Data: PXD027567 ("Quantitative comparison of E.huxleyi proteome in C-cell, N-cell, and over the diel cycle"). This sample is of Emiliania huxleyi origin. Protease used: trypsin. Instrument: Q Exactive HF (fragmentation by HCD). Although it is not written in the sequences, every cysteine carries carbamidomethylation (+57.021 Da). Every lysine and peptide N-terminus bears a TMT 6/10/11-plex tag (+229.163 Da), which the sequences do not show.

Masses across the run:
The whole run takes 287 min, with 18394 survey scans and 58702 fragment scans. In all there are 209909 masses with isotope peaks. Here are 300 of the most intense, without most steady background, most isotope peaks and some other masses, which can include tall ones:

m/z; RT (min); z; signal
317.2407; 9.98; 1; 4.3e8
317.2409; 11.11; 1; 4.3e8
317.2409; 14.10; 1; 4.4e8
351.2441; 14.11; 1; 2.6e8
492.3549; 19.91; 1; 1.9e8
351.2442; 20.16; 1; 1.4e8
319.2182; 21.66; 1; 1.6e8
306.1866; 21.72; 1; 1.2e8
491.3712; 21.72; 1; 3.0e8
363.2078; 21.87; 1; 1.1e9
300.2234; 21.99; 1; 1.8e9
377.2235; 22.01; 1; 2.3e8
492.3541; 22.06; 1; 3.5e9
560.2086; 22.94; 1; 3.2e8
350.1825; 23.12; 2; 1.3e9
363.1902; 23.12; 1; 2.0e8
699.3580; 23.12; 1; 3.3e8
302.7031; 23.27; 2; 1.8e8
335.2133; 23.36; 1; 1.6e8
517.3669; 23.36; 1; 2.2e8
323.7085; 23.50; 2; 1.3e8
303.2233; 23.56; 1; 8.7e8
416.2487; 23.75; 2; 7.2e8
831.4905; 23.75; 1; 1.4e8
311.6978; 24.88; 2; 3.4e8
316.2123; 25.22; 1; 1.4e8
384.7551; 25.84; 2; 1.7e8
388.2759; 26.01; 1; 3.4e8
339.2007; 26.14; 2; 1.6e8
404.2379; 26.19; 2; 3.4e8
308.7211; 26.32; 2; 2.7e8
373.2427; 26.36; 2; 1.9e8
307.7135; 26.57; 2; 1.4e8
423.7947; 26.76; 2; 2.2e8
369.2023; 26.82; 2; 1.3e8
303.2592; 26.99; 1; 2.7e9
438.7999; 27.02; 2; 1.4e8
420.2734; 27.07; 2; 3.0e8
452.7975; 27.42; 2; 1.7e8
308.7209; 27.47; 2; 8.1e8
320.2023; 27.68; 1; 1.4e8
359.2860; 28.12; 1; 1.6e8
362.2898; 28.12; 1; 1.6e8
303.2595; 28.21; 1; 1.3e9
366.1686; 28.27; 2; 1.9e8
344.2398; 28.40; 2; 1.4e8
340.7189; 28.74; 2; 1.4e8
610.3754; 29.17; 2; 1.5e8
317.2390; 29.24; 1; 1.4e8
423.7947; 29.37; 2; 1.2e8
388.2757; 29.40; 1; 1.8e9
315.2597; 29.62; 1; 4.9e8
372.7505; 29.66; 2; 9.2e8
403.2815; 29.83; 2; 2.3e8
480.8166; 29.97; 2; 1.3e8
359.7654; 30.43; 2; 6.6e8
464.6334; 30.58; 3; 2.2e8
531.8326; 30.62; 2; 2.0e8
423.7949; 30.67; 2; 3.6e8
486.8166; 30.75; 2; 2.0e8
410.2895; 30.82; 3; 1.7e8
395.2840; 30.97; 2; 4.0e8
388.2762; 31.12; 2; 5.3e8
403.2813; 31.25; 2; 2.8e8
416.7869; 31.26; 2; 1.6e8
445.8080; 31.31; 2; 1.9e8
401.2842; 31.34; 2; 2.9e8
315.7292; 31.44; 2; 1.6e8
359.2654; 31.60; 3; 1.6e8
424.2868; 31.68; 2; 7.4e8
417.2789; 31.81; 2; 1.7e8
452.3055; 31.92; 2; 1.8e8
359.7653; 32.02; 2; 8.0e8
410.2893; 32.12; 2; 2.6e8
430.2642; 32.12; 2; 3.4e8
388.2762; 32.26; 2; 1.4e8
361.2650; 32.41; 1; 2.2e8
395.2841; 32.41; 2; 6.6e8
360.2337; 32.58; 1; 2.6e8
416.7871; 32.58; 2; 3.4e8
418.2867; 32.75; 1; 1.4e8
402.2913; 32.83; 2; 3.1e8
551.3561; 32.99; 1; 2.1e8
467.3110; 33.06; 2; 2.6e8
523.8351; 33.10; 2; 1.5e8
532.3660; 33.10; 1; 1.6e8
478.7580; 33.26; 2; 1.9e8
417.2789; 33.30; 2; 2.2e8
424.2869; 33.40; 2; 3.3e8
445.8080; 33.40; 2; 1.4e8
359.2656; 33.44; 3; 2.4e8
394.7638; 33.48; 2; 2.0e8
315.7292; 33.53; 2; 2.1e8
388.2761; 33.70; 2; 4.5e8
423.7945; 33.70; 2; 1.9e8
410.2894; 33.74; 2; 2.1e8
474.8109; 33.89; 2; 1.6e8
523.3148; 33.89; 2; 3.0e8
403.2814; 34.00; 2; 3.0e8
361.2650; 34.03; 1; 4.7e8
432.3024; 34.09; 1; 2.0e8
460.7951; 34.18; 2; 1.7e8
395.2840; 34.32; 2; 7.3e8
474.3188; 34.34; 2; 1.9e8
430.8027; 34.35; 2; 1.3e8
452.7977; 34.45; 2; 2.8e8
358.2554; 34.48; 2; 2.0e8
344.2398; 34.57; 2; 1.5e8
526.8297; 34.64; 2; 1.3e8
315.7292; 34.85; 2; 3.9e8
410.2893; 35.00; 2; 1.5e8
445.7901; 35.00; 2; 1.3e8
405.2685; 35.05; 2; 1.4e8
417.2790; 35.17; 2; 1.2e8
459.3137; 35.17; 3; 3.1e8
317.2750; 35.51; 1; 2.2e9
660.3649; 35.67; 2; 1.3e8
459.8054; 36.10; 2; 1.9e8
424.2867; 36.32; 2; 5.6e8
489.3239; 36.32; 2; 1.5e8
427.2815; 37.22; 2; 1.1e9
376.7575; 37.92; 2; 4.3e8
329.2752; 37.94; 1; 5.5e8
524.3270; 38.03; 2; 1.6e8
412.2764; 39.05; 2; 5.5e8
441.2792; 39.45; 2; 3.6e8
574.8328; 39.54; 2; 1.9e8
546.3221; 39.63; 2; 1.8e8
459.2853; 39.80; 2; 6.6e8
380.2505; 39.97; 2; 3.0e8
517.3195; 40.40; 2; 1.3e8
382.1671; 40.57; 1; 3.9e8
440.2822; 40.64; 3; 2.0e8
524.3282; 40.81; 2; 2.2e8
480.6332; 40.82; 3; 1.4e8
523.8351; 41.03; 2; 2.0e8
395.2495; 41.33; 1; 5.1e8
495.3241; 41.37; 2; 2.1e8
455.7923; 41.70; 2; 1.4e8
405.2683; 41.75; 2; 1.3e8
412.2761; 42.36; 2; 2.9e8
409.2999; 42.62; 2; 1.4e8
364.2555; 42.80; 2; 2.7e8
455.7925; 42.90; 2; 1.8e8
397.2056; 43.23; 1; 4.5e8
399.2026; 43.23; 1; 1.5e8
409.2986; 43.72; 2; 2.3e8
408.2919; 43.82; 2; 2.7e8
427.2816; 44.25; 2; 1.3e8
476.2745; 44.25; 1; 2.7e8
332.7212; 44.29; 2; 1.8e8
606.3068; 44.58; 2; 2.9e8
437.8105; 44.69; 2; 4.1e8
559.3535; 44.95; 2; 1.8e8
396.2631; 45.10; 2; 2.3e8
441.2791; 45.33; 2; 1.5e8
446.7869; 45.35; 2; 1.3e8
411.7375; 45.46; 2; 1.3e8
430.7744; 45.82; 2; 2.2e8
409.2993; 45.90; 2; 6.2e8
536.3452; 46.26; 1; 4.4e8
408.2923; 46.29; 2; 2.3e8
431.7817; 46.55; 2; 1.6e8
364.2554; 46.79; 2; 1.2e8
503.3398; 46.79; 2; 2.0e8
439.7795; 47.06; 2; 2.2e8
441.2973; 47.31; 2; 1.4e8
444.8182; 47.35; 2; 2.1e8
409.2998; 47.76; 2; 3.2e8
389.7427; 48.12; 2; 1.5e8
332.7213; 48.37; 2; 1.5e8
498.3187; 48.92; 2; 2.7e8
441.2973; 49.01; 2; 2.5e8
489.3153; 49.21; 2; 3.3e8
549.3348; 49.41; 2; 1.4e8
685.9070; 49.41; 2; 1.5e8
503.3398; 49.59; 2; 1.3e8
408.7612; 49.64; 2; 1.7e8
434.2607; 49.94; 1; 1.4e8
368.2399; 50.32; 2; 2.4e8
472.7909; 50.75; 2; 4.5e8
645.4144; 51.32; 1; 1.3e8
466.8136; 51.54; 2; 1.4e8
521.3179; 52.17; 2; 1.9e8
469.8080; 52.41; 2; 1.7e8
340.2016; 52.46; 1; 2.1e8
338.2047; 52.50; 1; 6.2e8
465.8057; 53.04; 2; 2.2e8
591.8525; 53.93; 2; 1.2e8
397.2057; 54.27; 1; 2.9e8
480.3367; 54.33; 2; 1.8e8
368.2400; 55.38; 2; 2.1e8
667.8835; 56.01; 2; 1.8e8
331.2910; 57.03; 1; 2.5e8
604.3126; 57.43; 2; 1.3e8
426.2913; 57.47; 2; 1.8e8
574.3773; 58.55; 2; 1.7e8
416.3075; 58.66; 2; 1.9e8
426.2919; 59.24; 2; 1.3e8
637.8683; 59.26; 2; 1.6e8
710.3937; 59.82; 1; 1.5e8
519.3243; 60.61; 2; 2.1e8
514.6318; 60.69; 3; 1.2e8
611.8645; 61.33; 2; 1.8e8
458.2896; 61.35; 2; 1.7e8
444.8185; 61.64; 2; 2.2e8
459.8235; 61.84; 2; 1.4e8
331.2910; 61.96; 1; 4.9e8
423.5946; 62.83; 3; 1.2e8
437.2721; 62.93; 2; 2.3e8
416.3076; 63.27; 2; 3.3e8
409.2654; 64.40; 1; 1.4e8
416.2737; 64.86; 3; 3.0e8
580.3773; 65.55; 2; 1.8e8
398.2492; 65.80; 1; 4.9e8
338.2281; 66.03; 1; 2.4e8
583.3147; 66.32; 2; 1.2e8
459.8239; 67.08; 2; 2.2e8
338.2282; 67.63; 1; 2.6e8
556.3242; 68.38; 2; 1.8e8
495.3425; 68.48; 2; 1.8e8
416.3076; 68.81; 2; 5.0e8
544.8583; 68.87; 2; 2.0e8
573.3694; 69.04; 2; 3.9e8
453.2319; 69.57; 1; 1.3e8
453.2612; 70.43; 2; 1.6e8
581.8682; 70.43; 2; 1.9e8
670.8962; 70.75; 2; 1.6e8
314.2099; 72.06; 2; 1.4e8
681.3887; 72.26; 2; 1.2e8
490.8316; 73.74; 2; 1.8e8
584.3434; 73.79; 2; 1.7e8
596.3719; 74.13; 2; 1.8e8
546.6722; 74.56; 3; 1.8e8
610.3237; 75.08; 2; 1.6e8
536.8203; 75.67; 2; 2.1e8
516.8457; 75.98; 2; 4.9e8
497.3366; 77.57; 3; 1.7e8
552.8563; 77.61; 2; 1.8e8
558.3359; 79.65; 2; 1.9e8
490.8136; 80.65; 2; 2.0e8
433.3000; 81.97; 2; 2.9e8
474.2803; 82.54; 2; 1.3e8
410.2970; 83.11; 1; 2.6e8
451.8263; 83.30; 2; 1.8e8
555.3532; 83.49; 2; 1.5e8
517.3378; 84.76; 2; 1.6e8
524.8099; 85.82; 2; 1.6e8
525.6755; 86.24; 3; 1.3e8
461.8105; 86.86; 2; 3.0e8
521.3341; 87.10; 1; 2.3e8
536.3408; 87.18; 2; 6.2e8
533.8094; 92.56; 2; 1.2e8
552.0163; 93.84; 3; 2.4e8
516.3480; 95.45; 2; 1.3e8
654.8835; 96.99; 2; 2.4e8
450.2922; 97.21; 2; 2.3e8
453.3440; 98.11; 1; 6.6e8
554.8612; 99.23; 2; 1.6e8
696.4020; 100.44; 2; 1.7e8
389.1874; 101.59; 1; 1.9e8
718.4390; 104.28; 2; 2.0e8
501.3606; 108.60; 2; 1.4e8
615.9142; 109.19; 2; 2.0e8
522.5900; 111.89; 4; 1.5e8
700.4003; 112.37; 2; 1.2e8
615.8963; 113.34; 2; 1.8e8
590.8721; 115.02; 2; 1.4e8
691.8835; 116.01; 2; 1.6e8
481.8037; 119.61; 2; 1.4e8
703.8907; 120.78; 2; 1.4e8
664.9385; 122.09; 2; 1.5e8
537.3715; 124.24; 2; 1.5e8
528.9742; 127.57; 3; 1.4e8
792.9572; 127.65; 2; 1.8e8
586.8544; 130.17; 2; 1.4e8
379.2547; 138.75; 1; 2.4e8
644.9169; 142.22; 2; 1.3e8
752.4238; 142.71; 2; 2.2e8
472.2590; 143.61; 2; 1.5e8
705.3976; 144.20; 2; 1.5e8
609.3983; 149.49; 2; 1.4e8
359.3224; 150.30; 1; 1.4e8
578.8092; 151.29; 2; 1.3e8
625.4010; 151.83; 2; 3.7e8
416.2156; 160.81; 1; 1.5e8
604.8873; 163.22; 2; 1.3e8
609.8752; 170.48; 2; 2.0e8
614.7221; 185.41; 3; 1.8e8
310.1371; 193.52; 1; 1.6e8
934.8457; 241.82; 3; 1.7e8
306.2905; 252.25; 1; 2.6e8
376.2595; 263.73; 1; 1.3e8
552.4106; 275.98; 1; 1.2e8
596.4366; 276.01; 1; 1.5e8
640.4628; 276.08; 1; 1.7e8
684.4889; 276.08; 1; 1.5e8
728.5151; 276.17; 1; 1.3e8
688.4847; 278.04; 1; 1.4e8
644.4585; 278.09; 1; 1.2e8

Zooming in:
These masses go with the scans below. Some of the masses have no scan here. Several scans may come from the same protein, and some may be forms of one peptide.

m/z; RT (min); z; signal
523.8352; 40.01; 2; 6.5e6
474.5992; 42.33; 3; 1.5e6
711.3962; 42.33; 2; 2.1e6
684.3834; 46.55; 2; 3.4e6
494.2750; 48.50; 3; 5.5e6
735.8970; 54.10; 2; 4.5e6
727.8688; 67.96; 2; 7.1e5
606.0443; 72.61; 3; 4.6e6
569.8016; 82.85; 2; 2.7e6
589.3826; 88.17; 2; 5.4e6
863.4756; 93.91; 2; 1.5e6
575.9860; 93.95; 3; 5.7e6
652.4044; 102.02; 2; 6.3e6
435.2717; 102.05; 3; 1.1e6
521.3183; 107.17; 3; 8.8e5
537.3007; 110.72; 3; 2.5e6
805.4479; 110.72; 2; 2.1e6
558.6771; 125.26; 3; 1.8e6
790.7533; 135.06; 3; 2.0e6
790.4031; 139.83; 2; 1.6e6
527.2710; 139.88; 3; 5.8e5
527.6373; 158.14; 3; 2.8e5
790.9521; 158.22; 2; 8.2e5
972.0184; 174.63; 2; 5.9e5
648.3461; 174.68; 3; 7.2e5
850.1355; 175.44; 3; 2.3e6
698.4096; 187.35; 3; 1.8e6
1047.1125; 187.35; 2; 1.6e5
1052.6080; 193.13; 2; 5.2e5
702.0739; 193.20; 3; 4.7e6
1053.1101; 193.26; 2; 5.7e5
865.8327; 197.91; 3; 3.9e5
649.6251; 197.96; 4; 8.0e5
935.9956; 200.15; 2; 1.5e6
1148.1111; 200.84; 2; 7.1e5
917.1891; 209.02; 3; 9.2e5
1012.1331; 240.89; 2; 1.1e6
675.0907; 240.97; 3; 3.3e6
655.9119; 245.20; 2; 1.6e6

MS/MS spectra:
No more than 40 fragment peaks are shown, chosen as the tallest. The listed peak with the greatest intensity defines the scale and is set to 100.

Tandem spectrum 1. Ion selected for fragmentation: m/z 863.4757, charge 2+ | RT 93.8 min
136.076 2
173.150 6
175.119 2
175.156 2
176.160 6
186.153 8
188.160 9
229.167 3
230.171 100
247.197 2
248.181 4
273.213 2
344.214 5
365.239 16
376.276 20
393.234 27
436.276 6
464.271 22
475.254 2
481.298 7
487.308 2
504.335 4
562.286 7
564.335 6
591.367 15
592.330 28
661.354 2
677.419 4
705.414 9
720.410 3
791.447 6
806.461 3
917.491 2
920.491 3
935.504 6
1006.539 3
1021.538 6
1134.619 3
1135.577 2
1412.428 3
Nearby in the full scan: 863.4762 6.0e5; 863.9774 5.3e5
Assignments:
y1: 376.276
y2: 504.335
y3: 591.367
y4: 720.410
y5: 791.447
y6: 920.491
y7: 1021.538
y8: 1134.619
b1: 393.234
b2: 464.271
b3: 592.330
b4: 705.414
b5: 806.461
b6: 935.504
b7: 1006.539
b8: 1135.577
y2-NH3: 487.308
b6-H2O: 917.491
a1: 365.239
a2: 436.276
a3: 564.335
a4: 677.419
imm. Y: 136.076
cleaved tag: 230.171
Assignment: YAQLTEAESQK
Probability: 0.99
From: Proteasome subunit alpha type (EHUX00137_LOCUS9418, A0A6V2NC33)

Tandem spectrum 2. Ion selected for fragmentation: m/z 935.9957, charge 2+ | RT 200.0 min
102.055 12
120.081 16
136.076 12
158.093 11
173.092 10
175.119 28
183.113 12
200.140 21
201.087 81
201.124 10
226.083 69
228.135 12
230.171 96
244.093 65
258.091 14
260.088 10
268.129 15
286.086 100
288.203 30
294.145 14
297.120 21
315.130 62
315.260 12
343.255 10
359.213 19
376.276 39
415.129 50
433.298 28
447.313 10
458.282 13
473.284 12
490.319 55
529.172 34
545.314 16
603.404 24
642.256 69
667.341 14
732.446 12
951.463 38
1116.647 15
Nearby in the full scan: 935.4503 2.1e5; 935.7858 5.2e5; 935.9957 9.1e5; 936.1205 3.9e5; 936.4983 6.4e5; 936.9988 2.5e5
Assignments: no ion series assigned
Assignment: not identified

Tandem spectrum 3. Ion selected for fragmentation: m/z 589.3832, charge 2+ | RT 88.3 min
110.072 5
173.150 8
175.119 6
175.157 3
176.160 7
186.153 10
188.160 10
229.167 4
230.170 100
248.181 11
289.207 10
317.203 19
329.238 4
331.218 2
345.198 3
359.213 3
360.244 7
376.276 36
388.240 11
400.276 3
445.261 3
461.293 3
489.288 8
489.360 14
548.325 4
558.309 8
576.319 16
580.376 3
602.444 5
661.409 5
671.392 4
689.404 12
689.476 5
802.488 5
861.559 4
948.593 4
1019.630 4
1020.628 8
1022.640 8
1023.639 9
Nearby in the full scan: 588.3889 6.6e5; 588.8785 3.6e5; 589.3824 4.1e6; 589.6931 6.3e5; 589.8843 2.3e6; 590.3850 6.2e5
Assignments:
y1: 376.276
y2: 489.360
y3: 602.444
y4: 689.476
y6: 861.559
b1: 317.203
b2: 388.240
b3: 489.288
b4: 576.319
b5: 689.404
b6: 802.488
b4-H2O: 558.309
b5-H2O: 671.392
a1: 289.207
a2: 360.244
a3: 461.293
a4: 548.325
a5: 661.409
precursor-H2O++: 580.376
cleaved tag: 230.170
Assignment: SATSLLK
Probability: 0.99
From: Proteasome subunit alpha type (EHUX00137_LOCUS9418, A0A6V2NC33)

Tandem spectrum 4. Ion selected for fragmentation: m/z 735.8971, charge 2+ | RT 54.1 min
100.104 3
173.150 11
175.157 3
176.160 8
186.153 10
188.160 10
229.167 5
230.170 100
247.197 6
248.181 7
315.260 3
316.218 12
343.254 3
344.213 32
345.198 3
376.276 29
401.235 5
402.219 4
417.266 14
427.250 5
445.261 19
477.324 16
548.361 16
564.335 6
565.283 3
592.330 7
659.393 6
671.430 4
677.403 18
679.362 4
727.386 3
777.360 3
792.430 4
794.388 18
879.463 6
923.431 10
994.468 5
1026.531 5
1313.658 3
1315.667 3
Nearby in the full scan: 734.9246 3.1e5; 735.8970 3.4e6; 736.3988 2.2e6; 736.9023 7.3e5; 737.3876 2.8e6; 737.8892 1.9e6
Assignments:
y1: 376.276
y2: 477.324
y3: 548.361
y4: 677.403
y5: 792.430
y6: 879.463
y7: 1026.531
b1: 344.213
b2: 445.261
b3: 592.330
b4: 679.362
b5: 794.388
b6: 923.431
b7: 994.468
y4-H2O: 659.393
b2-H2O: 427.250
b5-NH3: 777.360
a1: 316.218
a2: 417.266
a3: 564.335
precursor-NH3++: 727.386
cleaved tag: 230.170
Assignment: NTFSDEATK
Probability: 0.99
From: Heat shock protein 70 (EMIHUDRAFT_470246, R1E3S2)

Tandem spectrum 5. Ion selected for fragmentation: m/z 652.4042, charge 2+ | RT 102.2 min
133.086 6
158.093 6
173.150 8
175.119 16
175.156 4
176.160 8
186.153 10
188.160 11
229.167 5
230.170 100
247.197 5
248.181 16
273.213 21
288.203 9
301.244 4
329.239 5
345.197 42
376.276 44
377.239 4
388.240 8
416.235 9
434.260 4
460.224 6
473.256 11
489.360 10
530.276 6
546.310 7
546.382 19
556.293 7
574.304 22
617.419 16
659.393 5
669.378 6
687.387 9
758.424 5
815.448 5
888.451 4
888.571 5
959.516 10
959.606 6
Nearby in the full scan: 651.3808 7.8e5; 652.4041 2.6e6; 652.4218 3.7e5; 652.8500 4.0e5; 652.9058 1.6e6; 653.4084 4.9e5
Assignments:
y1: 376.276
y2: 489.360
y3: 546.382
y4: 617.419
y7: 888.571
y8: 959.606
b1: 345.197
b2: 416.235
b3: 473.256
b4: 574.304
b5: 687.387
b6: 758.424
b7: 815.448
b4-H2O: 556.293
b5-H2O: 669.378
a2: 388.240
a4: 546.310
a5: 659.393
cleaved tag: 230.170
Assignment: DAGTIAGLK
Probability: 0.99
From: Heat shock protein 70 (EMIHUDRAFT_470246, R1E3S2)

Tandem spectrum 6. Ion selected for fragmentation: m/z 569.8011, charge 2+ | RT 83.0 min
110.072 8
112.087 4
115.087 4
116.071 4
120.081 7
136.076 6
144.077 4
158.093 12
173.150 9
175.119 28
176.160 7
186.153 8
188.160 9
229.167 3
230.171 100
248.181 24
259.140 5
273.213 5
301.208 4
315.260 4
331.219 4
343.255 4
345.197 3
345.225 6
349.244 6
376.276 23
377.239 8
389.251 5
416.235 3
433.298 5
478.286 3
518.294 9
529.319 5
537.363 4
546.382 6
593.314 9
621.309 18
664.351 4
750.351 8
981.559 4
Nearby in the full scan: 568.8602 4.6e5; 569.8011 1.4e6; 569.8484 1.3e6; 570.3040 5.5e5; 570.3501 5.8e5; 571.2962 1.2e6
Assignments:
y1: 175.119
y3: 389.251
y4: 518.294
b1: 377.239
b3: 621.309
b4: 750.351
y1-NH3: 158.093
y2-NH3: 259.140
a1: 349.244
a2: 478.286
a3: 593.314
imm. R-NH3: 112.087
imm. F: 120.081
cleaved tag: 230.171
Assignment: FEDELTR
Probability: 0.95
From: Peptidyl-prolyl cis-trans isomerase (EHUX00137_LOCUS5361, A0A7S3W128)

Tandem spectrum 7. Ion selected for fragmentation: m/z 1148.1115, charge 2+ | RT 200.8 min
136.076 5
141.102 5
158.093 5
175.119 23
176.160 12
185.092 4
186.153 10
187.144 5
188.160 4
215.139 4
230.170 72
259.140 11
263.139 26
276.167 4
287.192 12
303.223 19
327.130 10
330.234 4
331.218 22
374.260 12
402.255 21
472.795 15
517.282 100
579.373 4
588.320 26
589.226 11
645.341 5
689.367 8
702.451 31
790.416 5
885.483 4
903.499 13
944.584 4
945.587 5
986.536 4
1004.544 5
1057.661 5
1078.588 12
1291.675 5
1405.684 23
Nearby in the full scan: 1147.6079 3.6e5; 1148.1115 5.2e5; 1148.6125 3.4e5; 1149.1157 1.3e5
Assignments:
y1: 175.119
y2: 276.167
y6: 702.451
y9: 1078.588
b1: 331.218
b2: 402.255
b3: 517.282
b4: 588.320
b5: 689.367
b6: 790.416
b7: 903.499
b8: 1004.544
y1-NH3: 158.093
y2-NH3: 259.140
b7-H2O: 885.483
b8-H2O: 986.536
a1: 303.223
a2: 374.260
TL-CO internal: 187.144
TL internal: 215.139
PDN internal: 327.130
PDNFD internal: 589.226
cleaved tag: 230.170
Assignment: TADATTLTPDNFDIVTLTR isolated at M+1
Probability: 0.99
From: Proteasome subunit alpha type (EHUX00137_LOCUS9418, A0A6V2NC33)

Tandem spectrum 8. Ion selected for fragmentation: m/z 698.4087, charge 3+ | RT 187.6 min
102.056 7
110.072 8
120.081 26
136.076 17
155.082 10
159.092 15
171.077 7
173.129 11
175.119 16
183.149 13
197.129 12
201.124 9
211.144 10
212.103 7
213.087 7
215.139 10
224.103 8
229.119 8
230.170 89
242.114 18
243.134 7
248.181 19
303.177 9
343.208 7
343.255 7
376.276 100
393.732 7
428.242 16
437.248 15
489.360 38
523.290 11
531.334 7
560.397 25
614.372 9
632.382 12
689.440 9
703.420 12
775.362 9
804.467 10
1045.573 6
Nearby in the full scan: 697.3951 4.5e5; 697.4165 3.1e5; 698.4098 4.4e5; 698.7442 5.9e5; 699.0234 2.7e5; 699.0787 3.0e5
Assignments:
y1: 376.276
y2: 489.360
y3: 560.397
y4: 689.440
b3: 531.334
b4: 632.382
b5: 703.420
b6: 804.467
b4-H2O: 614.372
b9-H2O: 1045.573
imm. E: 102.056
cleaved tag: 230.170
Assignment: TLSTATSATVELEALK
Probability: 0.99
From: Heat shock protein 70 (EMIHUDRAFT_470246, R1E3S2)

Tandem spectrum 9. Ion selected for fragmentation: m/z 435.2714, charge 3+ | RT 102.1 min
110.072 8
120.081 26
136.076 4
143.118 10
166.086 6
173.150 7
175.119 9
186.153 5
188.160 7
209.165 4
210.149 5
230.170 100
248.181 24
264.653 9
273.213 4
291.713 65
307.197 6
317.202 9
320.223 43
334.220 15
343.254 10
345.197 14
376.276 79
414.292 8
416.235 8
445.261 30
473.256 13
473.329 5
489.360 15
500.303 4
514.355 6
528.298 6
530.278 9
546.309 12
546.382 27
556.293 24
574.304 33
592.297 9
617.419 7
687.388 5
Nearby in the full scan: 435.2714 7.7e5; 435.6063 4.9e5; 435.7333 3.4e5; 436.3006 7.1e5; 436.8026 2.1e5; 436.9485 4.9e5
The same neutral mass as scan 5, in a different charge state and at about the same time. Recurring here: that scan's b2, b3, b4, b5, y1, y2, y3 and y4.
Assignments:
y1: 376.276
y2: 489.360
y3: 546.382
y4: 617.419
b1: 345.197
b2: 416.235
b3: 473.256
b4: 574.304
b5: 687.388
b4-H2O: 556.293
a1: 317.202
a3: 445.261
a4: 546.309
cleaved tag: 230.170
Assignment: DAGTIAGLK
Probability: 0.99
From: Heat shock protein 70 (EMIHUDRAFT_470246, R1E3S2)

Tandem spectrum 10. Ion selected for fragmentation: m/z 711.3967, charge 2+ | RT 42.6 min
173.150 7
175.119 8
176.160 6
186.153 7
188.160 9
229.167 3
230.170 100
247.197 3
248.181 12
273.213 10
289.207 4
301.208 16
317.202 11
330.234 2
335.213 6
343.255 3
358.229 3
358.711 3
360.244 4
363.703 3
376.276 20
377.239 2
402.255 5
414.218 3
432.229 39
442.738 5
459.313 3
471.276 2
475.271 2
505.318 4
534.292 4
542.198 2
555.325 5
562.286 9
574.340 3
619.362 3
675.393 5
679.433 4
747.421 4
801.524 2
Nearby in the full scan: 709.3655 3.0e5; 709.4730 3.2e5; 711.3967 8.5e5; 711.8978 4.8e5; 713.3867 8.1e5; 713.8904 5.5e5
Assignments:
y1: 376.276
y2: 505.318
y3: 619.362
y5: 747.421
b1: 301.208
b2: 402.255
b3: 562.286
a1: 273.213
a3: 534.292
cleaved tag: 230.170
Assignment: ATCIGANEK
Probability: 0.99
From: Proteasome subunit alpha type (EHUX00137_LOCUS9418, A0A6V2NC33)

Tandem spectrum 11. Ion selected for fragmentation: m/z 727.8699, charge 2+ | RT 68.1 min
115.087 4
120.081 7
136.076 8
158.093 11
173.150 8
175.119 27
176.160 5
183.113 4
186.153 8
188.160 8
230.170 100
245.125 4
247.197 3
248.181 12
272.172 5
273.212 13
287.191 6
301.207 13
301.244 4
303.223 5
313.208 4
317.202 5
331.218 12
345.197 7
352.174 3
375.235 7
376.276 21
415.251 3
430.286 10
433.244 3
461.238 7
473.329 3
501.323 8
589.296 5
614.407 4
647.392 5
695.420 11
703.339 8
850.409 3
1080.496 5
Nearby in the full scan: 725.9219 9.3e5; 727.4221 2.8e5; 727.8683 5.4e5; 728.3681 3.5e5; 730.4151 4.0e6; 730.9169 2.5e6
Assignments:
y1: 175.119
y3: 375.235
b1: 301.207
b2: 461.238
b3: 589.296
b4: 703.339
b5: 850.409
b7: 1080.496
y1-NH3: 158.093
y2-NH3: 245.125
a1: 273.212
a2: 433.244
imm. F: 120.081
cleaved tag: 230.170
Assignment: ACQNFTELSR
Probability: 0.99
From: Peptidyl-prolyl cis-trans isomerase (EHUX00137_LOCUS5361, A0A7S3W128)

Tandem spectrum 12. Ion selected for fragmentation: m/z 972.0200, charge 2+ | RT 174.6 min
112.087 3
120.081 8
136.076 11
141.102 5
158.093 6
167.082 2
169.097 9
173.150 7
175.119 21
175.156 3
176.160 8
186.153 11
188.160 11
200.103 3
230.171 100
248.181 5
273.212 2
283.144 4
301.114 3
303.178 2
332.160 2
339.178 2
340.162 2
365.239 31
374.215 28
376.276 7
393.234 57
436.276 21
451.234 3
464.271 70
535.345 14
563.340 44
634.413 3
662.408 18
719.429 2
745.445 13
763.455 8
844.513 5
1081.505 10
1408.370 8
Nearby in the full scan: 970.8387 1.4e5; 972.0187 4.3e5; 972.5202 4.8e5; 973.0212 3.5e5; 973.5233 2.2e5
Assignments:
y1: 175.119
y2: 303.178
y3: 374.215
y9: 1081.505
b1: 393.234
b2: 464.271
b3: 563.340
b4: 662.408
b5: 763.455
y1-NH3: 158.093
b5-H2O: 745.445
b6-H2O: 844.513
a1: 365.239
a2: 436.276
a3: 535.345
a4: 634.413
PA-CO internal: 141.102
PA internal: 169.097
AQ internal: 200.103
NDA internal: 301.114
PAY internal: 332.160
imm. R-NH3: 112.087
imm. F: 120.081
imm. Y: 136.076
cleaved tag: 230.171
Assignment: YAVVTVPAYFNDAQR
Probability: 0.99
From: Heat shock protein 70 (EMIHUDRAFT_470246, R1E3S2)

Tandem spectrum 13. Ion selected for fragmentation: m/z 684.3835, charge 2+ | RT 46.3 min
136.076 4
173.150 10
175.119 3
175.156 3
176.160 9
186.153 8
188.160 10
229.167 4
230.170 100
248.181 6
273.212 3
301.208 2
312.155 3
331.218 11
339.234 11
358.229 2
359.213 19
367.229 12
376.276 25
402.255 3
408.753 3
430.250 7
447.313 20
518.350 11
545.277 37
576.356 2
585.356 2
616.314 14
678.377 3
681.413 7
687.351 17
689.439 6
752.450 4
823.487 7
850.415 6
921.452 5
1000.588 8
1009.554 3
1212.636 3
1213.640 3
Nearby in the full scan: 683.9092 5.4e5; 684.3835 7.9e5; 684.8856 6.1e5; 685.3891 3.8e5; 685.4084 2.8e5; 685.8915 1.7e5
Assignments:
y1: 376.276
y2: 447.313
y3: 518.350
y4: 681.413
y5: 752.450
y6: 823.487
y8: 1009.554
b1: 359.213
b2: 430.250
b3: 545.277
b4: 616.314
b5: 687.351
b6: 850.415
b7: 921.452
a1: 331.218
a2: 402.255
imm. Y: 136.076
cleaved tag: 230.170
Assignment: EADAAYAAK
Probability: 0.99
From: Heat shock protein 70 (EMIHUDRAFT_470246, R1E3S2)

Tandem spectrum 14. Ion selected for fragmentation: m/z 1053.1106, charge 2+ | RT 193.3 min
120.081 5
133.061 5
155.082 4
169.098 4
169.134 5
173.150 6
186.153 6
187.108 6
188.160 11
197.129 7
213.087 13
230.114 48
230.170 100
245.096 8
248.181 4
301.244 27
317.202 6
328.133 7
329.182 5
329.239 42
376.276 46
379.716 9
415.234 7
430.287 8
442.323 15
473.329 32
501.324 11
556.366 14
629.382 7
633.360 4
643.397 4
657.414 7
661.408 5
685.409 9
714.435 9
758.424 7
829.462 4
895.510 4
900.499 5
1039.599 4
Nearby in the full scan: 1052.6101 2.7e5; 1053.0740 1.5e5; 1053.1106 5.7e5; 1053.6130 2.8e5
Assignments:
y1: 376.276
y4: 661.408
y6: 895.510
b1: 329.239
b2: 442.323
b3: 556.366
b4: 685.409
y4-H2O: 643.397
a1: 301.244
a4: 657.414
cleaved tag: 230.170
Assignment: VINEPTAAAIAYGLDK isolated at M+1
Probability: 0.90
From: Heat shock protein 70 (EMIHUDRAFT_470246, R1E3S2)

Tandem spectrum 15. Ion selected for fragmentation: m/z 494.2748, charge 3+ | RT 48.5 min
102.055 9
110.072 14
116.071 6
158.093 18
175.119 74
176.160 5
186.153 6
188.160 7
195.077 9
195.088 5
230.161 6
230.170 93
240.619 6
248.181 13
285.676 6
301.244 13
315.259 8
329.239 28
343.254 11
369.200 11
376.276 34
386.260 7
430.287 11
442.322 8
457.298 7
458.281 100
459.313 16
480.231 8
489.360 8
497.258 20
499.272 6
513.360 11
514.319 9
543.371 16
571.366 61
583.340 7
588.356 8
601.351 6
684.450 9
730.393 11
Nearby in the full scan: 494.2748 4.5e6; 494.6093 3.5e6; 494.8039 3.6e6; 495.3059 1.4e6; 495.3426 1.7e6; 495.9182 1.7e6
Assignments:
y1: 175.119
y3: 369.200
y4: 497.258
b1: 329.239
b2: 458.281
b3: 571.366
b4: 684.450
y1-NH3: 158.093
y4-NH3: 480.231
y4-NH3++: 240.619
a1: 301.244
a2: 430.287
a3: 543.371
GH internal: 195.088
imm. E: 102.055
imm. H: 110.072
cleaved tag: 230.170
Assignment: VEIIANDQGHR
Probability: 0.99
From: Heat shock protein 70 (EMIHUDRAFT_470246, R1E3S2)

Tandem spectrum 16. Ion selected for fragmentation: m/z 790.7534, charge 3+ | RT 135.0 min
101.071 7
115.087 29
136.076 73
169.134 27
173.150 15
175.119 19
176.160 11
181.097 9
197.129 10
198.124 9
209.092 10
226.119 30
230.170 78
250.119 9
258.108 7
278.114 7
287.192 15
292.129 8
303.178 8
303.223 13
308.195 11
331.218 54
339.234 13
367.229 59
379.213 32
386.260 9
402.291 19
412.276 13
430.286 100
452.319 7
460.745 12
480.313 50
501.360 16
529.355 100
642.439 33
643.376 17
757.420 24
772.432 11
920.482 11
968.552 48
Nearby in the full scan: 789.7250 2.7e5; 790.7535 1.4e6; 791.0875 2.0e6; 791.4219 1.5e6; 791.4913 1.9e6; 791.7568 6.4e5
Assignments:
y1: 175.119
y2: 303.178
y6: 772.432
y8: 968.552
b1: 367.229
b2: 480.313
b3: 643.376
b4: 757.420
b4++: 379.213
b5: 920.482
b5++: 460.745
a1: 339.234
a2: 452.319
imm. Q: 101.071
imm. Y: 136.076
cleaved tag: 230.170
Assignment: HLYNYQEPQPVEQLVQR
Probability: 0.99
From: Proteasome subunit alpha type (EHUX00137_LOCUS9418, A0A6V2NC33)

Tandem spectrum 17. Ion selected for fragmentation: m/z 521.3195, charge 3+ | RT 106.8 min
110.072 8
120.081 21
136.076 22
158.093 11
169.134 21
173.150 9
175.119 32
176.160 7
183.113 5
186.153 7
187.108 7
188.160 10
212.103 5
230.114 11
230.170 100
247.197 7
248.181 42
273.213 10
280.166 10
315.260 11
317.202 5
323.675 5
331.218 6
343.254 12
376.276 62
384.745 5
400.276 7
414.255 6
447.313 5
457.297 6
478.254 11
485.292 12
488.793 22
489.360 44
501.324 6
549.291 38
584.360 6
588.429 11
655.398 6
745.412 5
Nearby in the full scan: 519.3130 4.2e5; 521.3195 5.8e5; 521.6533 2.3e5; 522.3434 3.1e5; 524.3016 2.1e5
Assignments:
y1: 376.276
y2: 489.360
y3: 588.429
b1: 331.218
b2: 478.254
b3: 549.291
b5: 745.412
b2-CH4SO: 414.255
b3-CH4SO: 485.292
cleaved tag: 230.170
Assignment: TM[Oxidation]APVTQVLK
Probability: 0.99
From: Heat shock protein 70 (EMIHUDRAFT_470246, R1E3S2)

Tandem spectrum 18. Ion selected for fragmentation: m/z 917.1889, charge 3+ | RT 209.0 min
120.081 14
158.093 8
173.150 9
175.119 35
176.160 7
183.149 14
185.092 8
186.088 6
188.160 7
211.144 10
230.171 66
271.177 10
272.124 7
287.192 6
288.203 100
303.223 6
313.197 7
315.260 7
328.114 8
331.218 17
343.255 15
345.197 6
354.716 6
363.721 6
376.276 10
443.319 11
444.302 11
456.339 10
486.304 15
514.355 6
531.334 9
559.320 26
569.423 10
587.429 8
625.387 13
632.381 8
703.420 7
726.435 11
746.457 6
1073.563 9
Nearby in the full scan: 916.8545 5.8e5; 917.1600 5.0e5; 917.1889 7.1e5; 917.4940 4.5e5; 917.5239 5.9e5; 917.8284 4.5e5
Assignments:
y1: 175.119
y2: 288.203
y5: 559.320
b1: 331.218
b2: 444.302
b3: 531.334
b4: 632.381
b5: 703.420
y1-NH3: 158.093
y2-NH3: 271.177
a1: 303.223
DGV internal: 272.124
cleaved tag: 230.171
Assignment: TLSTATSATVELEALKDGVDLR isolated at M+1
Probability: 0.90
From: Heat shock protein 70 (EMIHUDRAFT_470246, R1E3S2)

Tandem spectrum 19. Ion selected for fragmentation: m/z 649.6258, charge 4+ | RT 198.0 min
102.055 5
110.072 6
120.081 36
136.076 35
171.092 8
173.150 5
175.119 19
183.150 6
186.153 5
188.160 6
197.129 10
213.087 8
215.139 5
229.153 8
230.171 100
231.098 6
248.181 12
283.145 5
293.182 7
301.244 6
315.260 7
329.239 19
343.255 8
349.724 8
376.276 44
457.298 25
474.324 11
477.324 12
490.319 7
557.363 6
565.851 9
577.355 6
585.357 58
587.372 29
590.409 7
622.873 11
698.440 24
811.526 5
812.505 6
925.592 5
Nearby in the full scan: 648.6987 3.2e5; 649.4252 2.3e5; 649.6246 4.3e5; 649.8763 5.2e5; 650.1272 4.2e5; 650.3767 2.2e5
Assignments:
y1: 376.276
y2: 490.319
y3: 587.372
y6++: 565.851
y7++: 622.873
b1: 329.239
b2: 457.298
b3: 585.357
b4: 698.440
b5: 811.526
a1: 301.244
a3: 557.363
LT-H2O internal: 197.129
TE-H2O internal: 213.087
LT internal: 215.139
TE internal: 231.098
imm. E: 102.055
imm. F: 120.081
imm. Y: 136.076
cleaved tag: 230.171
Assignment: VQQLLTEYFNGKEPNK
Probability: 0.99
From: Heat shock protein 70 (EMIHUDRAFT_470246, R1E3S2)

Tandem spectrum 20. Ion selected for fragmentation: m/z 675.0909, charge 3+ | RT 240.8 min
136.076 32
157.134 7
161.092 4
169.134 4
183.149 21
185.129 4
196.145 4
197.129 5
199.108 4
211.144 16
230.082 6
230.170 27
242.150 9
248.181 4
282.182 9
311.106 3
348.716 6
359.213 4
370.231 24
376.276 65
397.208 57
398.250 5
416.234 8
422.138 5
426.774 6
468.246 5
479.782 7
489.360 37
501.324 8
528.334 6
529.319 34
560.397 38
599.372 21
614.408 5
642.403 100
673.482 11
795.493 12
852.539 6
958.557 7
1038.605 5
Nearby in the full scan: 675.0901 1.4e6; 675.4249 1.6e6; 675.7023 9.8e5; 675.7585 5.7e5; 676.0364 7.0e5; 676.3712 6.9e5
Assignments:
y1: 376.276
y2: 489.360
y3: 560.397
y4: 673.482
b1: 359.213
b2: 416.234
b3: 529.319
b4: 642.403
b6: 852.539
b8: 1038.605
a3: 501.324
a4: 614.408
LA-CO internal: 157.134
LP-CO internal: 183.149
LA internal: 185.129
LP internal: 211.144
LQ internal: 242.150
PLA internal: 282.182
PLAD internal: 397.208
PLADA internal: 468.246
cleaved tag: 230.170
Assignment: EGLLPLADALQLAIK
Probability: 0.99
From: Proteasome subunit alpha type (EHUX00137_LOCUS9418, A0A6V2NC33)

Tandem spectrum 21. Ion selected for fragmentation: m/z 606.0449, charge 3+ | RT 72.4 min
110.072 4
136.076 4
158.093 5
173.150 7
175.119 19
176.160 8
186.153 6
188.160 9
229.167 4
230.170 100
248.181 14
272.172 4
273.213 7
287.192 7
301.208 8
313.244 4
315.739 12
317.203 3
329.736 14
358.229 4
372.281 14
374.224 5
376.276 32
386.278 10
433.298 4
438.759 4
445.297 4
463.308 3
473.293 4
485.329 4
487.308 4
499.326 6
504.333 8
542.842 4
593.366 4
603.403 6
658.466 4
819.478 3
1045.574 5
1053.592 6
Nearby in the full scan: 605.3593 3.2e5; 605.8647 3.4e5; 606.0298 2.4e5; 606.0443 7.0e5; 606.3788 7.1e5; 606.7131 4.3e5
Assignments:
y1: 376.276
y2: 504.333
y3: 603.403
y5: 819.478
y7: 1045.574
b1: 301.208
b2: 658.466
b2++: 329.736
b3++: 386.278
b5++: 499.326
b6++: 542.842
y2-NH3: 487.308
a1: 273.213
cleaved tag: 230.170
Assignment: AKLPESEVQK
Probability: 0.99
From: Heat shock protein 70 (EMIHUDRAFT_470246, R1E3S2)

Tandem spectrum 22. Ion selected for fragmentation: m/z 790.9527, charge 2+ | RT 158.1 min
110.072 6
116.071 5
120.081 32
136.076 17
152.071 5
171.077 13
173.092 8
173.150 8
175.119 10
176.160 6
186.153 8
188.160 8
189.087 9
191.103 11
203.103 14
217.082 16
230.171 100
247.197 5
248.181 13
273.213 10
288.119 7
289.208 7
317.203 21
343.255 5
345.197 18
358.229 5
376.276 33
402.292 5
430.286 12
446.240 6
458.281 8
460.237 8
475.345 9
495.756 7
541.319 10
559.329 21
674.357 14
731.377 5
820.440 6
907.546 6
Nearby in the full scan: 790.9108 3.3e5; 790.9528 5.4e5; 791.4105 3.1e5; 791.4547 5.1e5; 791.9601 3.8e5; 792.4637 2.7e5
Assignments:
y1: 376.276
y2: 475.345
y6: 907.546
b1: 317.203
b2: 430.286
b3: 559.329
b4: 674.357
b5: 731.377
b3-H2O: 541.319
a1: 289.208
a2: 402.292
imm. F: 120.081
cleaved tag: 230.171
Assignment: SIEDGVFEVK
Probability: 0.99
From: Heat shock protein 70 (EMIHUDRAFT_470246, R1E3S2)

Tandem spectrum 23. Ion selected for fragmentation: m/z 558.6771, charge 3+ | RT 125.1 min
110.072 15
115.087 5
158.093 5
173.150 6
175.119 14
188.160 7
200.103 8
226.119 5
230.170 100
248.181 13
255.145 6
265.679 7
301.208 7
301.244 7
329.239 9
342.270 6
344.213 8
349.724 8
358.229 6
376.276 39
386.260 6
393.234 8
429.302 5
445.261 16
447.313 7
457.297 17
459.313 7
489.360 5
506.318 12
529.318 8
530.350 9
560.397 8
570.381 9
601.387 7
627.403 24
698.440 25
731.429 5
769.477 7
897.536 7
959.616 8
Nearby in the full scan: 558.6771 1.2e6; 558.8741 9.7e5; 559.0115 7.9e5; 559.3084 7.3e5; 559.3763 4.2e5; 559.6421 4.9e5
Assignments: no ion series assigned
Assignment: unknown

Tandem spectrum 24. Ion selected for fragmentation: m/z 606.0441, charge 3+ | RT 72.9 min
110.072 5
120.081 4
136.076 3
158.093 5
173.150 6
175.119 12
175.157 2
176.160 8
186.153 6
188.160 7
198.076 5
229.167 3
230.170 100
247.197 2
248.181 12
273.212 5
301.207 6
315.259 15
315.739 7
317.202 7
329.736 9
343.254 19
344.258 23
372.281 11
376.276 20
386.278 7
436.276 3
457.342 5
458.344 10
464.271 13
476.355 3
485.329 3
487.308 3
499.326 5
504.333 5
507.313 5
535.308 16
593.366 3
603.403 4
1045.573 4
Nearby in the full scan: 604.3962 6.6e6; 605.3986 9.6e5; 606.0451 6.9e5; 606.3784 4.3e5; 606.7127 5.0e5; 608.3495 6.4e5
The same precursor as scan 21. Recurring here: that scan's b1, b2++, b3++, b5++, y1, y2, y3 and y7.
Assignments:
y1: 376.276
y2: 504.333
y3: 603.403
y7: 1045.573
b1: 301.207
b2++: 329.736
b3++: 386.278
b5++: 499.326
y2-NH3: 487.308
a1: 273.212
cleaved tag: 230.170
Assignment: AKLPESEVQK
Probability: 0.99
From: Heat shock protein 70 (EMIHUDRAFT_470246, R1E3S2)

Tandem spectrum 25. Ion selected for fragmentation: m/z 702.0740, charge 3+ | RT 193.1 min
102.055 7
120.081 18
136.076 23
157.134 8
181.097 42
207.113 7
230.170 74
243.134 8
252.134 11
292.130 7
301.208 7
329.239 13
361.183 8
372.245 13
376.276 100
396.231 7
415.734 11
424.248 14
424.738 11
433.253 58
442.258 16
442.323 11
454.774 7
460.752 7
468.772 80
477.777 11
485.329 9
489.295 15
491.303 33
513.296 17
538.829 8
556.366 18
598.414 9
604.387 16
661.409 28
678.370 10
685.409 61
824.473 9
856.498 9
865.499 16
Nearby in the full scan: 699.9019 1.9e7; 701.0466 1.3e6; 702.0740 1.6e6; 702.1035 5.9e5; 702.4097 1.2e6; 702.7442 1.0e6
Assignments:
y1: 376.276
y2: 491.303
y3: 604.387
y4: 661.409
y5: 824.473
b1: 329.239
b2: 442.323
b3: 556.366
b4: 685.409
b6-H2O: 865.499
AYG internal: 292.130
imm. E: 102.055
imm. Y: 136.076
cleaved tag: 230.170
Assignment: VINEPTAAAIAYGLDK
Probability: 0.99
From: Heat shock protein 70 (EMIHUDRAFT_470246, R1E3S2)

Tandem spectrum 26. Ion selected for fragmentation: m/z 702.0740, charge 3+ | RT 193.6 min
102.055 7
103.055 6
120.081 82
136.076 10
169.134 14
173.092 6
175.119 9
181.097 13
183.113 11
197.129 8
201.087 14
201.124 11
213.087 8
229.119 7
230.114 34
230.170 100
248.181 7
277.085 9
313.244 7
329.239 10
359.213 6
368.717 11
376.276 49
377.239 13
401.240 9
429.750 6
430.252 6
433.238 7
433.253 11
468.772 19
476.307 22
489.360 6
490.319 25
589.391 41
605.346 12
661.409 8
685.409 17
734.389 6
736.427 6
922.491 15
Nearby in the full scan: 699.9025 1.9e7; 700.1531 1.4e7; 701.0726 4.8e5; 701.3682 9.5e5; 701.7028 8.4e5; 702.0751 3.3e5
The same precursor as scan 25. Shared peaks include scan 25's b1, b4, y1 and y4.
Assignments:
y1: 376.276
y4: 661.409
b1: 329.239
b4: 685.409
imm. E: 102.055
imm. Y: 136.076
cleaved tag: 230.170
Assignment: VINEPTAAAIAYGLDK
Probability: 0.90
From: Heat shock protein 70 (EMIHUDRAFT_470246, R1E3S2)

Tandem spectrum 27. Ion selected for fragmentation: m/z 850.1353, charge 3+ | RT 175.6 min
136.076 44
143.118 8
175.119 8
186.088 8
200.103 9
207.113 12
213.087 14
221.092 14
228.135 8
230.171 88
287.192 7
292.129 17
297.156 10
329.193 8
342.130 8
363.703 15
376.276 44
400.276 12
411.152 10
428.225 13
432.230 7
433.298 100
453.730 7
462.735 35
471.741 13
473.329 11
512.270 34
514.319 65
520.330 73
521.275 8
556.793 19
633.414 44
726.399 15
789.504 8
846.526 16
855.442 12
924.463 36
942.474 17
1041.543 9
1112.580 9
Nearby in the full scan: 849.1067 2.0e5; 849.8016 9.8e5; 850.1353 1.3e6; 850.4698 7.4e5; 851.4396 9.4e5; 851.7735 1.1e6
Assignments:
y1: 376.276
y2: 433.298
y3: 520.330
y4: 633.414
y6: 789.504
y7: 846.526
b1: 287.192
b2: 400.276
b3: 514.319
b5: 726.399
b6: 855.442
b7: 942.474
b8: 1041.543
b9: 1112.580
b7-H2O: 924.463
QG internal: 186.088
GAA internal: 200.103
PD internal: 213.087
YG internal: 221.092
IN internal: 228.135
AYG internal: 292.129
PDE internal: 342.130
imm. Y: 136.076
cleaved tag: 230.171
Assignment: GINPDESVAYGAAVQGGVLSGK isolated at M+1
Probability: 0.99
From: Heat shock protein 70 (EMIHUDRAFT_470246, R1E3S2)

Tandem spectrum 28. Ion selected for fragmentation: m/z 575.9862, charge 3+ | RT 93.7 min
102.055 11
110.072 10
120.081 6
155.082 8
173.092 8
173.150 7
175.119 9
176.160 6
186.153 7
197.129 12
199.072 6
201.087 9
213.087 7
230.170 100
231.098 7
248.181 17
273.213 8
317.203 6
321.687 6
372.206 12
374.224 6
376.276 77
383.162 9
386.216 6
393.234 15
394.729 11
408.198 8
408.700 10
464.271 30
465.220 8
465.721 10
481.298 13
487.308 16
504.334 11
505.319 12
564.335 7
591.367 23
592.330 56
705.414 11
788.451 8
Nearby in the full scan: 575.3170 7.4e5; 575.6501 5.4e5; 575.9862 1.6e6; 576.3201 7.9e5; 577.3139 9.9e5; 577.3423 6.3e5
Same neutral mass as scan 1, at another charge and at about the same time. Recurring here: scan 1's b1, b2, b3, b4, y1, y2 and y3.
Assignments:
y1: 376.276
y2: 504.334
y3: 591.367
b1: 393.234
b2: 464.271
b3: 592.330
b4: 705.414
y2-NH3: 487.308
b5-H2O: 788.451
a3: 564.335
EA-CO internal: 173.092
EA internal: 201.087
TE-H2O internal: 213.087
TE internal: 231.098
imm. E: 102.055
cleaved tag: 230.170
Assignment: YAQLTEAESQK
Probability: 0.99
From: Proteasome subunit alpha type (EHUX00137_LOCUS9418, A0A6V2NC33)

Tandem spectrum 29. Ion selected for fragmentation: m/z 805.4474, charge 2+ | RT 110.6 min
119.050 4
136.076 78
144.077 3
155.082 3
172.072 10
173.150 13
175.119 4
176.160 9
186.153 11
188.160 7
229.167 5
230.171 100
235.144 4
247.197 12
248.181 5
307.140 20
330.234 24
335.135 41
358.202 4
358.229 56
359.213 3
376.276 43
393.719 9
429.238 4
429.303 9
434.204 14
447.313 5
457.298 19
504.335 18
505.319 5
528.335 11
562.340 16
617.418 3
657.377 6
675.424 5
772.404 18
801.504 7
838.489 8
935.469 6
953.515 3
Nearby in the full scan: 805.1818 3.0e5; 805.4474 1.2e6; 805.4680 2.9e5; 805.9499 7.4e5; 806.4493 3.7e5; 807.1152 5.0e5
Assignments:
y1: 376.276
y2: 505.319
y3: 562.340
y4: 675.424
y5: 838.489
y6: 953.515
b1: 358.229
b2: 457.298
b3: 528.335
b4: 657.377
b5: 772.404
b6: 935.469
a1: 330.234
a2: 429.303
imm. Y: 136.076
cleaved tag: 230.171
Assignment: QVAEDYLGEK
Probability: 0.99
From: Heat shock protein 70 (EMIHUDRAFT_470246, R1E3S2)

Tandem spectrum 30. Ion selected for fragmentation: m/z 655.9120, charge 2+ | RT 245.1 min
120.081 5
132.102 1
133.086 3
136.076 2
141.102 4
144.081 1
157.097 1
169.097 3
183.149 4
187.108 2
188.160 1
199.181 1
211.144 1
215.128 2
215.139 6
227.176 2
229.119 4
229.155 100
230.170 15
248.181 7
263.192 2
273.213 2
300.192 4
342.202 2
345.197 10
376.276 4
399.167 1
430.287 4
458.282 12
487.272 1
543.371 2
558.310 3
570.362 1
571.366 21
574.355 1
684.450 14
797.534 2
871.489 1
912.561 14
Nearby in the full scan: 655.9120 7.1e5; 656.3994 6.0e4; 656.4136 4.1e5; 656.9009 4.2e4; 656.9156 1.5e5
Assignments:
y1: 132.102
y2: 229.155
y3: 300.192
b1: 345.197
b2: 458.282
b3: 571.366
b4: 684.450
b5: 797.534
b6: 912.561
y2-H2O: 211.144
a2: 430.287
a3: 543.371
AP-CO internal: 141.102
AP internal: 169.097
LL-CO internal: 199.181
LL internal: 227.176
LD internal: 229.119
LLD internal: 342.202
cleaved tag: 230.170
Assignment: DLLLLDVAPL
Probability: 0.99
From: Heat shock protein 70 (EMIHUDRAFT_470246, R1E3S2)

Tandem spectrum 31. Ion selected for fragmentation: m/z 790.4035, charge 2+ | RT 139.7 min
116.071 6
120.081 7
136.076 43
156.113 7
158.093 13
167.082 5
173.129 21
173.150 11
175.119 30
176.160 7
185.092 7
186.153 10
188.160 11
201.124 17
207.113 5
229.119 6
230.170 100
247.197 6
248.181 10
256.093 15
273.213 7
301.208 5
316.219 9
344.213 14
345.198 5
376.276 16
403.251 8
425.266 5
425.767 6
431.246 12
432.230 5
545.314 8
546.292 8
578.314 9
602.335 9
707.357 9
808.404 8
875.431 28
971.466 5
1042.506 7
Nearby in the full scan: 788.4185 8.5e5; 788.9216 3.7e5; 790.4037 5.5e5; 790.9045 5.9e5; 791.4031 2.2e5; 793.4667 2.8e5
Assignments:
y1: 175.119
b1: 344.213
b2: 431.246
b3: 578.314
b4: 707.357
b5: 808.404
b6: 971.466
b7: 1042.506
y1-NH3: 158.093
a1: 316.219
a2: 403.251
imm. F: 120.081
imm. Y: 136.076
cleaved tag: 230.170
Assignment: NSFETYAYSLR
Probability: 0.99
From: Heat shock protein 70 (EMIHUDRAFT_470246, R1E3S2)

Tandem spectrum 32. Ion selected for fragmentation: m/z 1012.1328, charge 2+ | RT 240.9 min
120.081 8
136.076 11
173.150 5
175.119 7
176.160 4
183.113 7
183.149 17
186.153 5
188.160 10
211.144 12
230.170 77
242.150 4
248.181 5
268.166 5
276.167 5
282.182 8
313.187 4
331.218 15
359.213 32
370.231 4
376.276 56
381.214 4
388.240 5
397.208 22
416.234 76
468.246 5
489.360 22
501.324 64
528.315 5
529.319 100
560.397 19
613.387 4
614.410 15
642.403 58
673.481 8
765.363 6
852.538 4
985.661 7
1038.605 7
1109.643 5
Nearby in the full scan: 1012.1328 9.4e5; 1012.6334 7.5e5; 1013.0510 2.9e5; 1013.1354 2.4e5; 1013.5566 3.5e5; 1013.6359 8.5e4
Same neutral mass as scan 20, at another charge and at about the same time. Recurring here: that scan's b3, b4, b6, b8, y1, y2, y3 and y4.
Assignments:
y1: 376.276
y2: 489.360
y3: 560.397
y4: 673.481
y7: 985.661
b1: 359.213
b2: 416.234
b3: 529.319
b4: 642.403
b6: 852.538
b8: 1038.605
b9: 1109.643
a1: 331.218
a2: 388.240
a3: 501.324
a4: 614.410
LP-CO internal: 183.149
LP internal: 211.144
LQ internal: 242.150
PLA internal: 282.182
ALQ internal: 313.187
PLAD internal: 397.208
PLADA internal: 468.246
cleaved tag: 230.170
Assignment: EGLLPLADALQLAIK
Probability: 0.99
From: Proteasome subunit alpha type (EHUX00137_LOCUS9418, A0A6V2NC33)

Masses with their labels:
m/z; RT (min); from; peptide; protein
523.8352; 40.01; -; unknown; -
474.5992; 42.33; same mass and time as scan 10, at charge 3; ATCIGANEK; Proteasome subunit alpha type (A0A6V2NC33)
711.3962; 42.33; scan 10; ATCIGANEK; Proteasome subunit alpha type (A0A6V2NC33)
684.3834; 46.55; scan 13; EADAAYAAK; Heat shock protein 70 (R1E3S2)
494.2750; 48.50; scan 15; VEIIANDQGHR; Heat shock protein 70 (R1E3S2)
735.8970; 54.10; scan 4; NTFSDEATK; Heat shock protein 70 (R1E3S2)
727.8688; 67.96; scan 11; ACQNFTELSR; Peptidyl-prolyl cis-trans isomerase (A0A7S3W128)
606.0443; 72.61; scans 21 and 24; AKLPESEVQK; Heat shock protein 70 (R1E3S2)
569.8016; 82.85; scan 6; FEDELTR; Peptidyl-prolyl cis-trans isomerase (A0A7S3W128)
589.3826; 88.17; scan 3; SATSLLK; Proteasome subunit alpha type (A0A6V2NC33)
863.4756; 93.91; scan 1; YAQLTEAESQK; Proteasome subunit alpha type (A0A6V2NC33)
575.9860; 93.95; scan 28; YAQLTEAESQK; Proteasome subunit alpha type (A0A6V2NC33)
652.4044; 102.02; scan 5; DAGTIAGLK; Heat shock protein 70 (R1E3S2)
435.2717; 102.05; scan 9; DAGTIAGLK; Heat shock protein 70 (R1E3S2)
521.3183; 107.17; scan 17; TM[Oxidation]APVTQVLK; Heat shock protein 70 (R1E3S2)
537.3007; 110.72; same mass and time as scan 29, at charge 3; QVAEDYLGEK; Heat shock protein 70 (R1E3S2)
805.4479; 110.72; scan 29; QVAEDYLGEK; Heat shock protein 70 (R1E3S2)
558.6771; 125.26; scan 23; unknown; -
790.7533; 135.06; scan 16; HLYNYQEPQPVEQLVQR; Proteasome subunit alpha type (A0A6V2NC33)
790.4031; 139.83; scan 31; NSFETYAYSLR; Heat shock protein 70 (R1E3S2)
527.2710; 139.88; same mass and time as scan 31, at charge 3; NSFETYAYSLR; Heat shock protein 70 (R1E3S2)
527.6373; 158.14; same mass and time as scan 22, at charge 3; SIEDGVFEVK; Heat shock protein 70 (R1E3S2)
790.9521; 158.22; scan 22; SIEDGVFEVK; Heat shock protein 70 (R1E3S2)
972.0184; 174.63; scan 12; YAVVTVPAYFNDAQR; Heat shock protein 70 (R1E3S2)
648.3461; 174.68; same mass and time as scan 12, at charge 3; YAVVTVPAYFNDAQR; Heat shock protein 70 (R1E3S2)
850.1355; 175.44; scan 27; GINPDESVAYGAAVQGGVLSGK isolated at M+1; Heat shock protein 70 (R1E3S2)
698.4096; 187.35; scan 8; TLSTATSATVELEALK; Heat shock protein 70 (R1E3S2)
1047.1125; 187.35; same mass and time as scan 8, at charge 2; TLSTATSATVELEALK; Heat shock protein 70 (R1E3S2)
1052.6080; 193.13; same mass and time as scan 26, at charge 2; VINEPTAAAIAYGLDK; Heat shock protein 70 (R1E3S2)
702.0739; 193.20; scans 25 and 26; VINEPTAAAIAYGLDK; Heat shock protein 70 (R1E3S2)
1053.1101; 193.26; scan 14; VINEPTAAAIAYGLDK isolated at M+1; Heat shock protein 70 (R1E3S2)
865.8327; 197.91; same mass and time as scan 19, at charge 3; VQQLLTEYFNGKEPNK; Heat shock protein 70 (R1E3S2)
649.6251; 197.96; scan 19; VQQLLTEYFNGKEPNK; Heat shock protein 70 (R1E3S2)
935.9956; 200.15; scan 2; unknown; -
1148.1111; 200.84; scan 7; TADATTLTPDNFDIVTLTR isolated at M+1; Proteasome subunit alpha type (A0A6V2NC33)
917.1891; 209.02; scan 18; TLSTATSATVELEALKDGVDLR isolated at M+1; Heat shock protein 70 (R1E3S2)
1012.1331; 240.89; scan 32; EGLLPLADALQLAIK; Proteasome subunit alpha type (A0A6V2NC33)
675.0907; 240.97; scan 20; EGLLPLADALQLAIK; Proteasome subunit alpha type (A0A6V2NC33)
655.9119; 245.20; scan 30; DLLLLDVAPL; Heat shock protein 70 (R1E3S2)

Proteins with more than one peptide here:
- Scans 1, 3, 7, 10, 16, 20, 28 and 32: 6 peptides of Proteasome subunit alpha type (EHUX00137_LOCUS9418, A0A6V2NC33). These scans cover residues 113-129, 177-192, 197-211, 216-234 and 241-251 of its 265 residues.
- Scans 4, 5, 8, 9, 12, 13, 14, 15, 17, 18, 19, 21, 22, 24, 25, 26, 27, 29, 30 and 31: 16 peptides of Heat shock protein 70 (EMIHUDRAFT_470246, R1E3S2). These scans cover residues 81-91, 184-193, 196-210, 215-223, 227-242, 268-277, 355-376, 395-404, 416-453, 460-469, 602-610 and 615-644 of its 708 residues.
- Scans 6 and 11: 2 peptides of Peptidyl-prolyl cis-trans isomerase (EHUX00137_LOCUS5361, A0A7S3W128). These scans cover residues 50-59 and 97-103 of its 192 residues.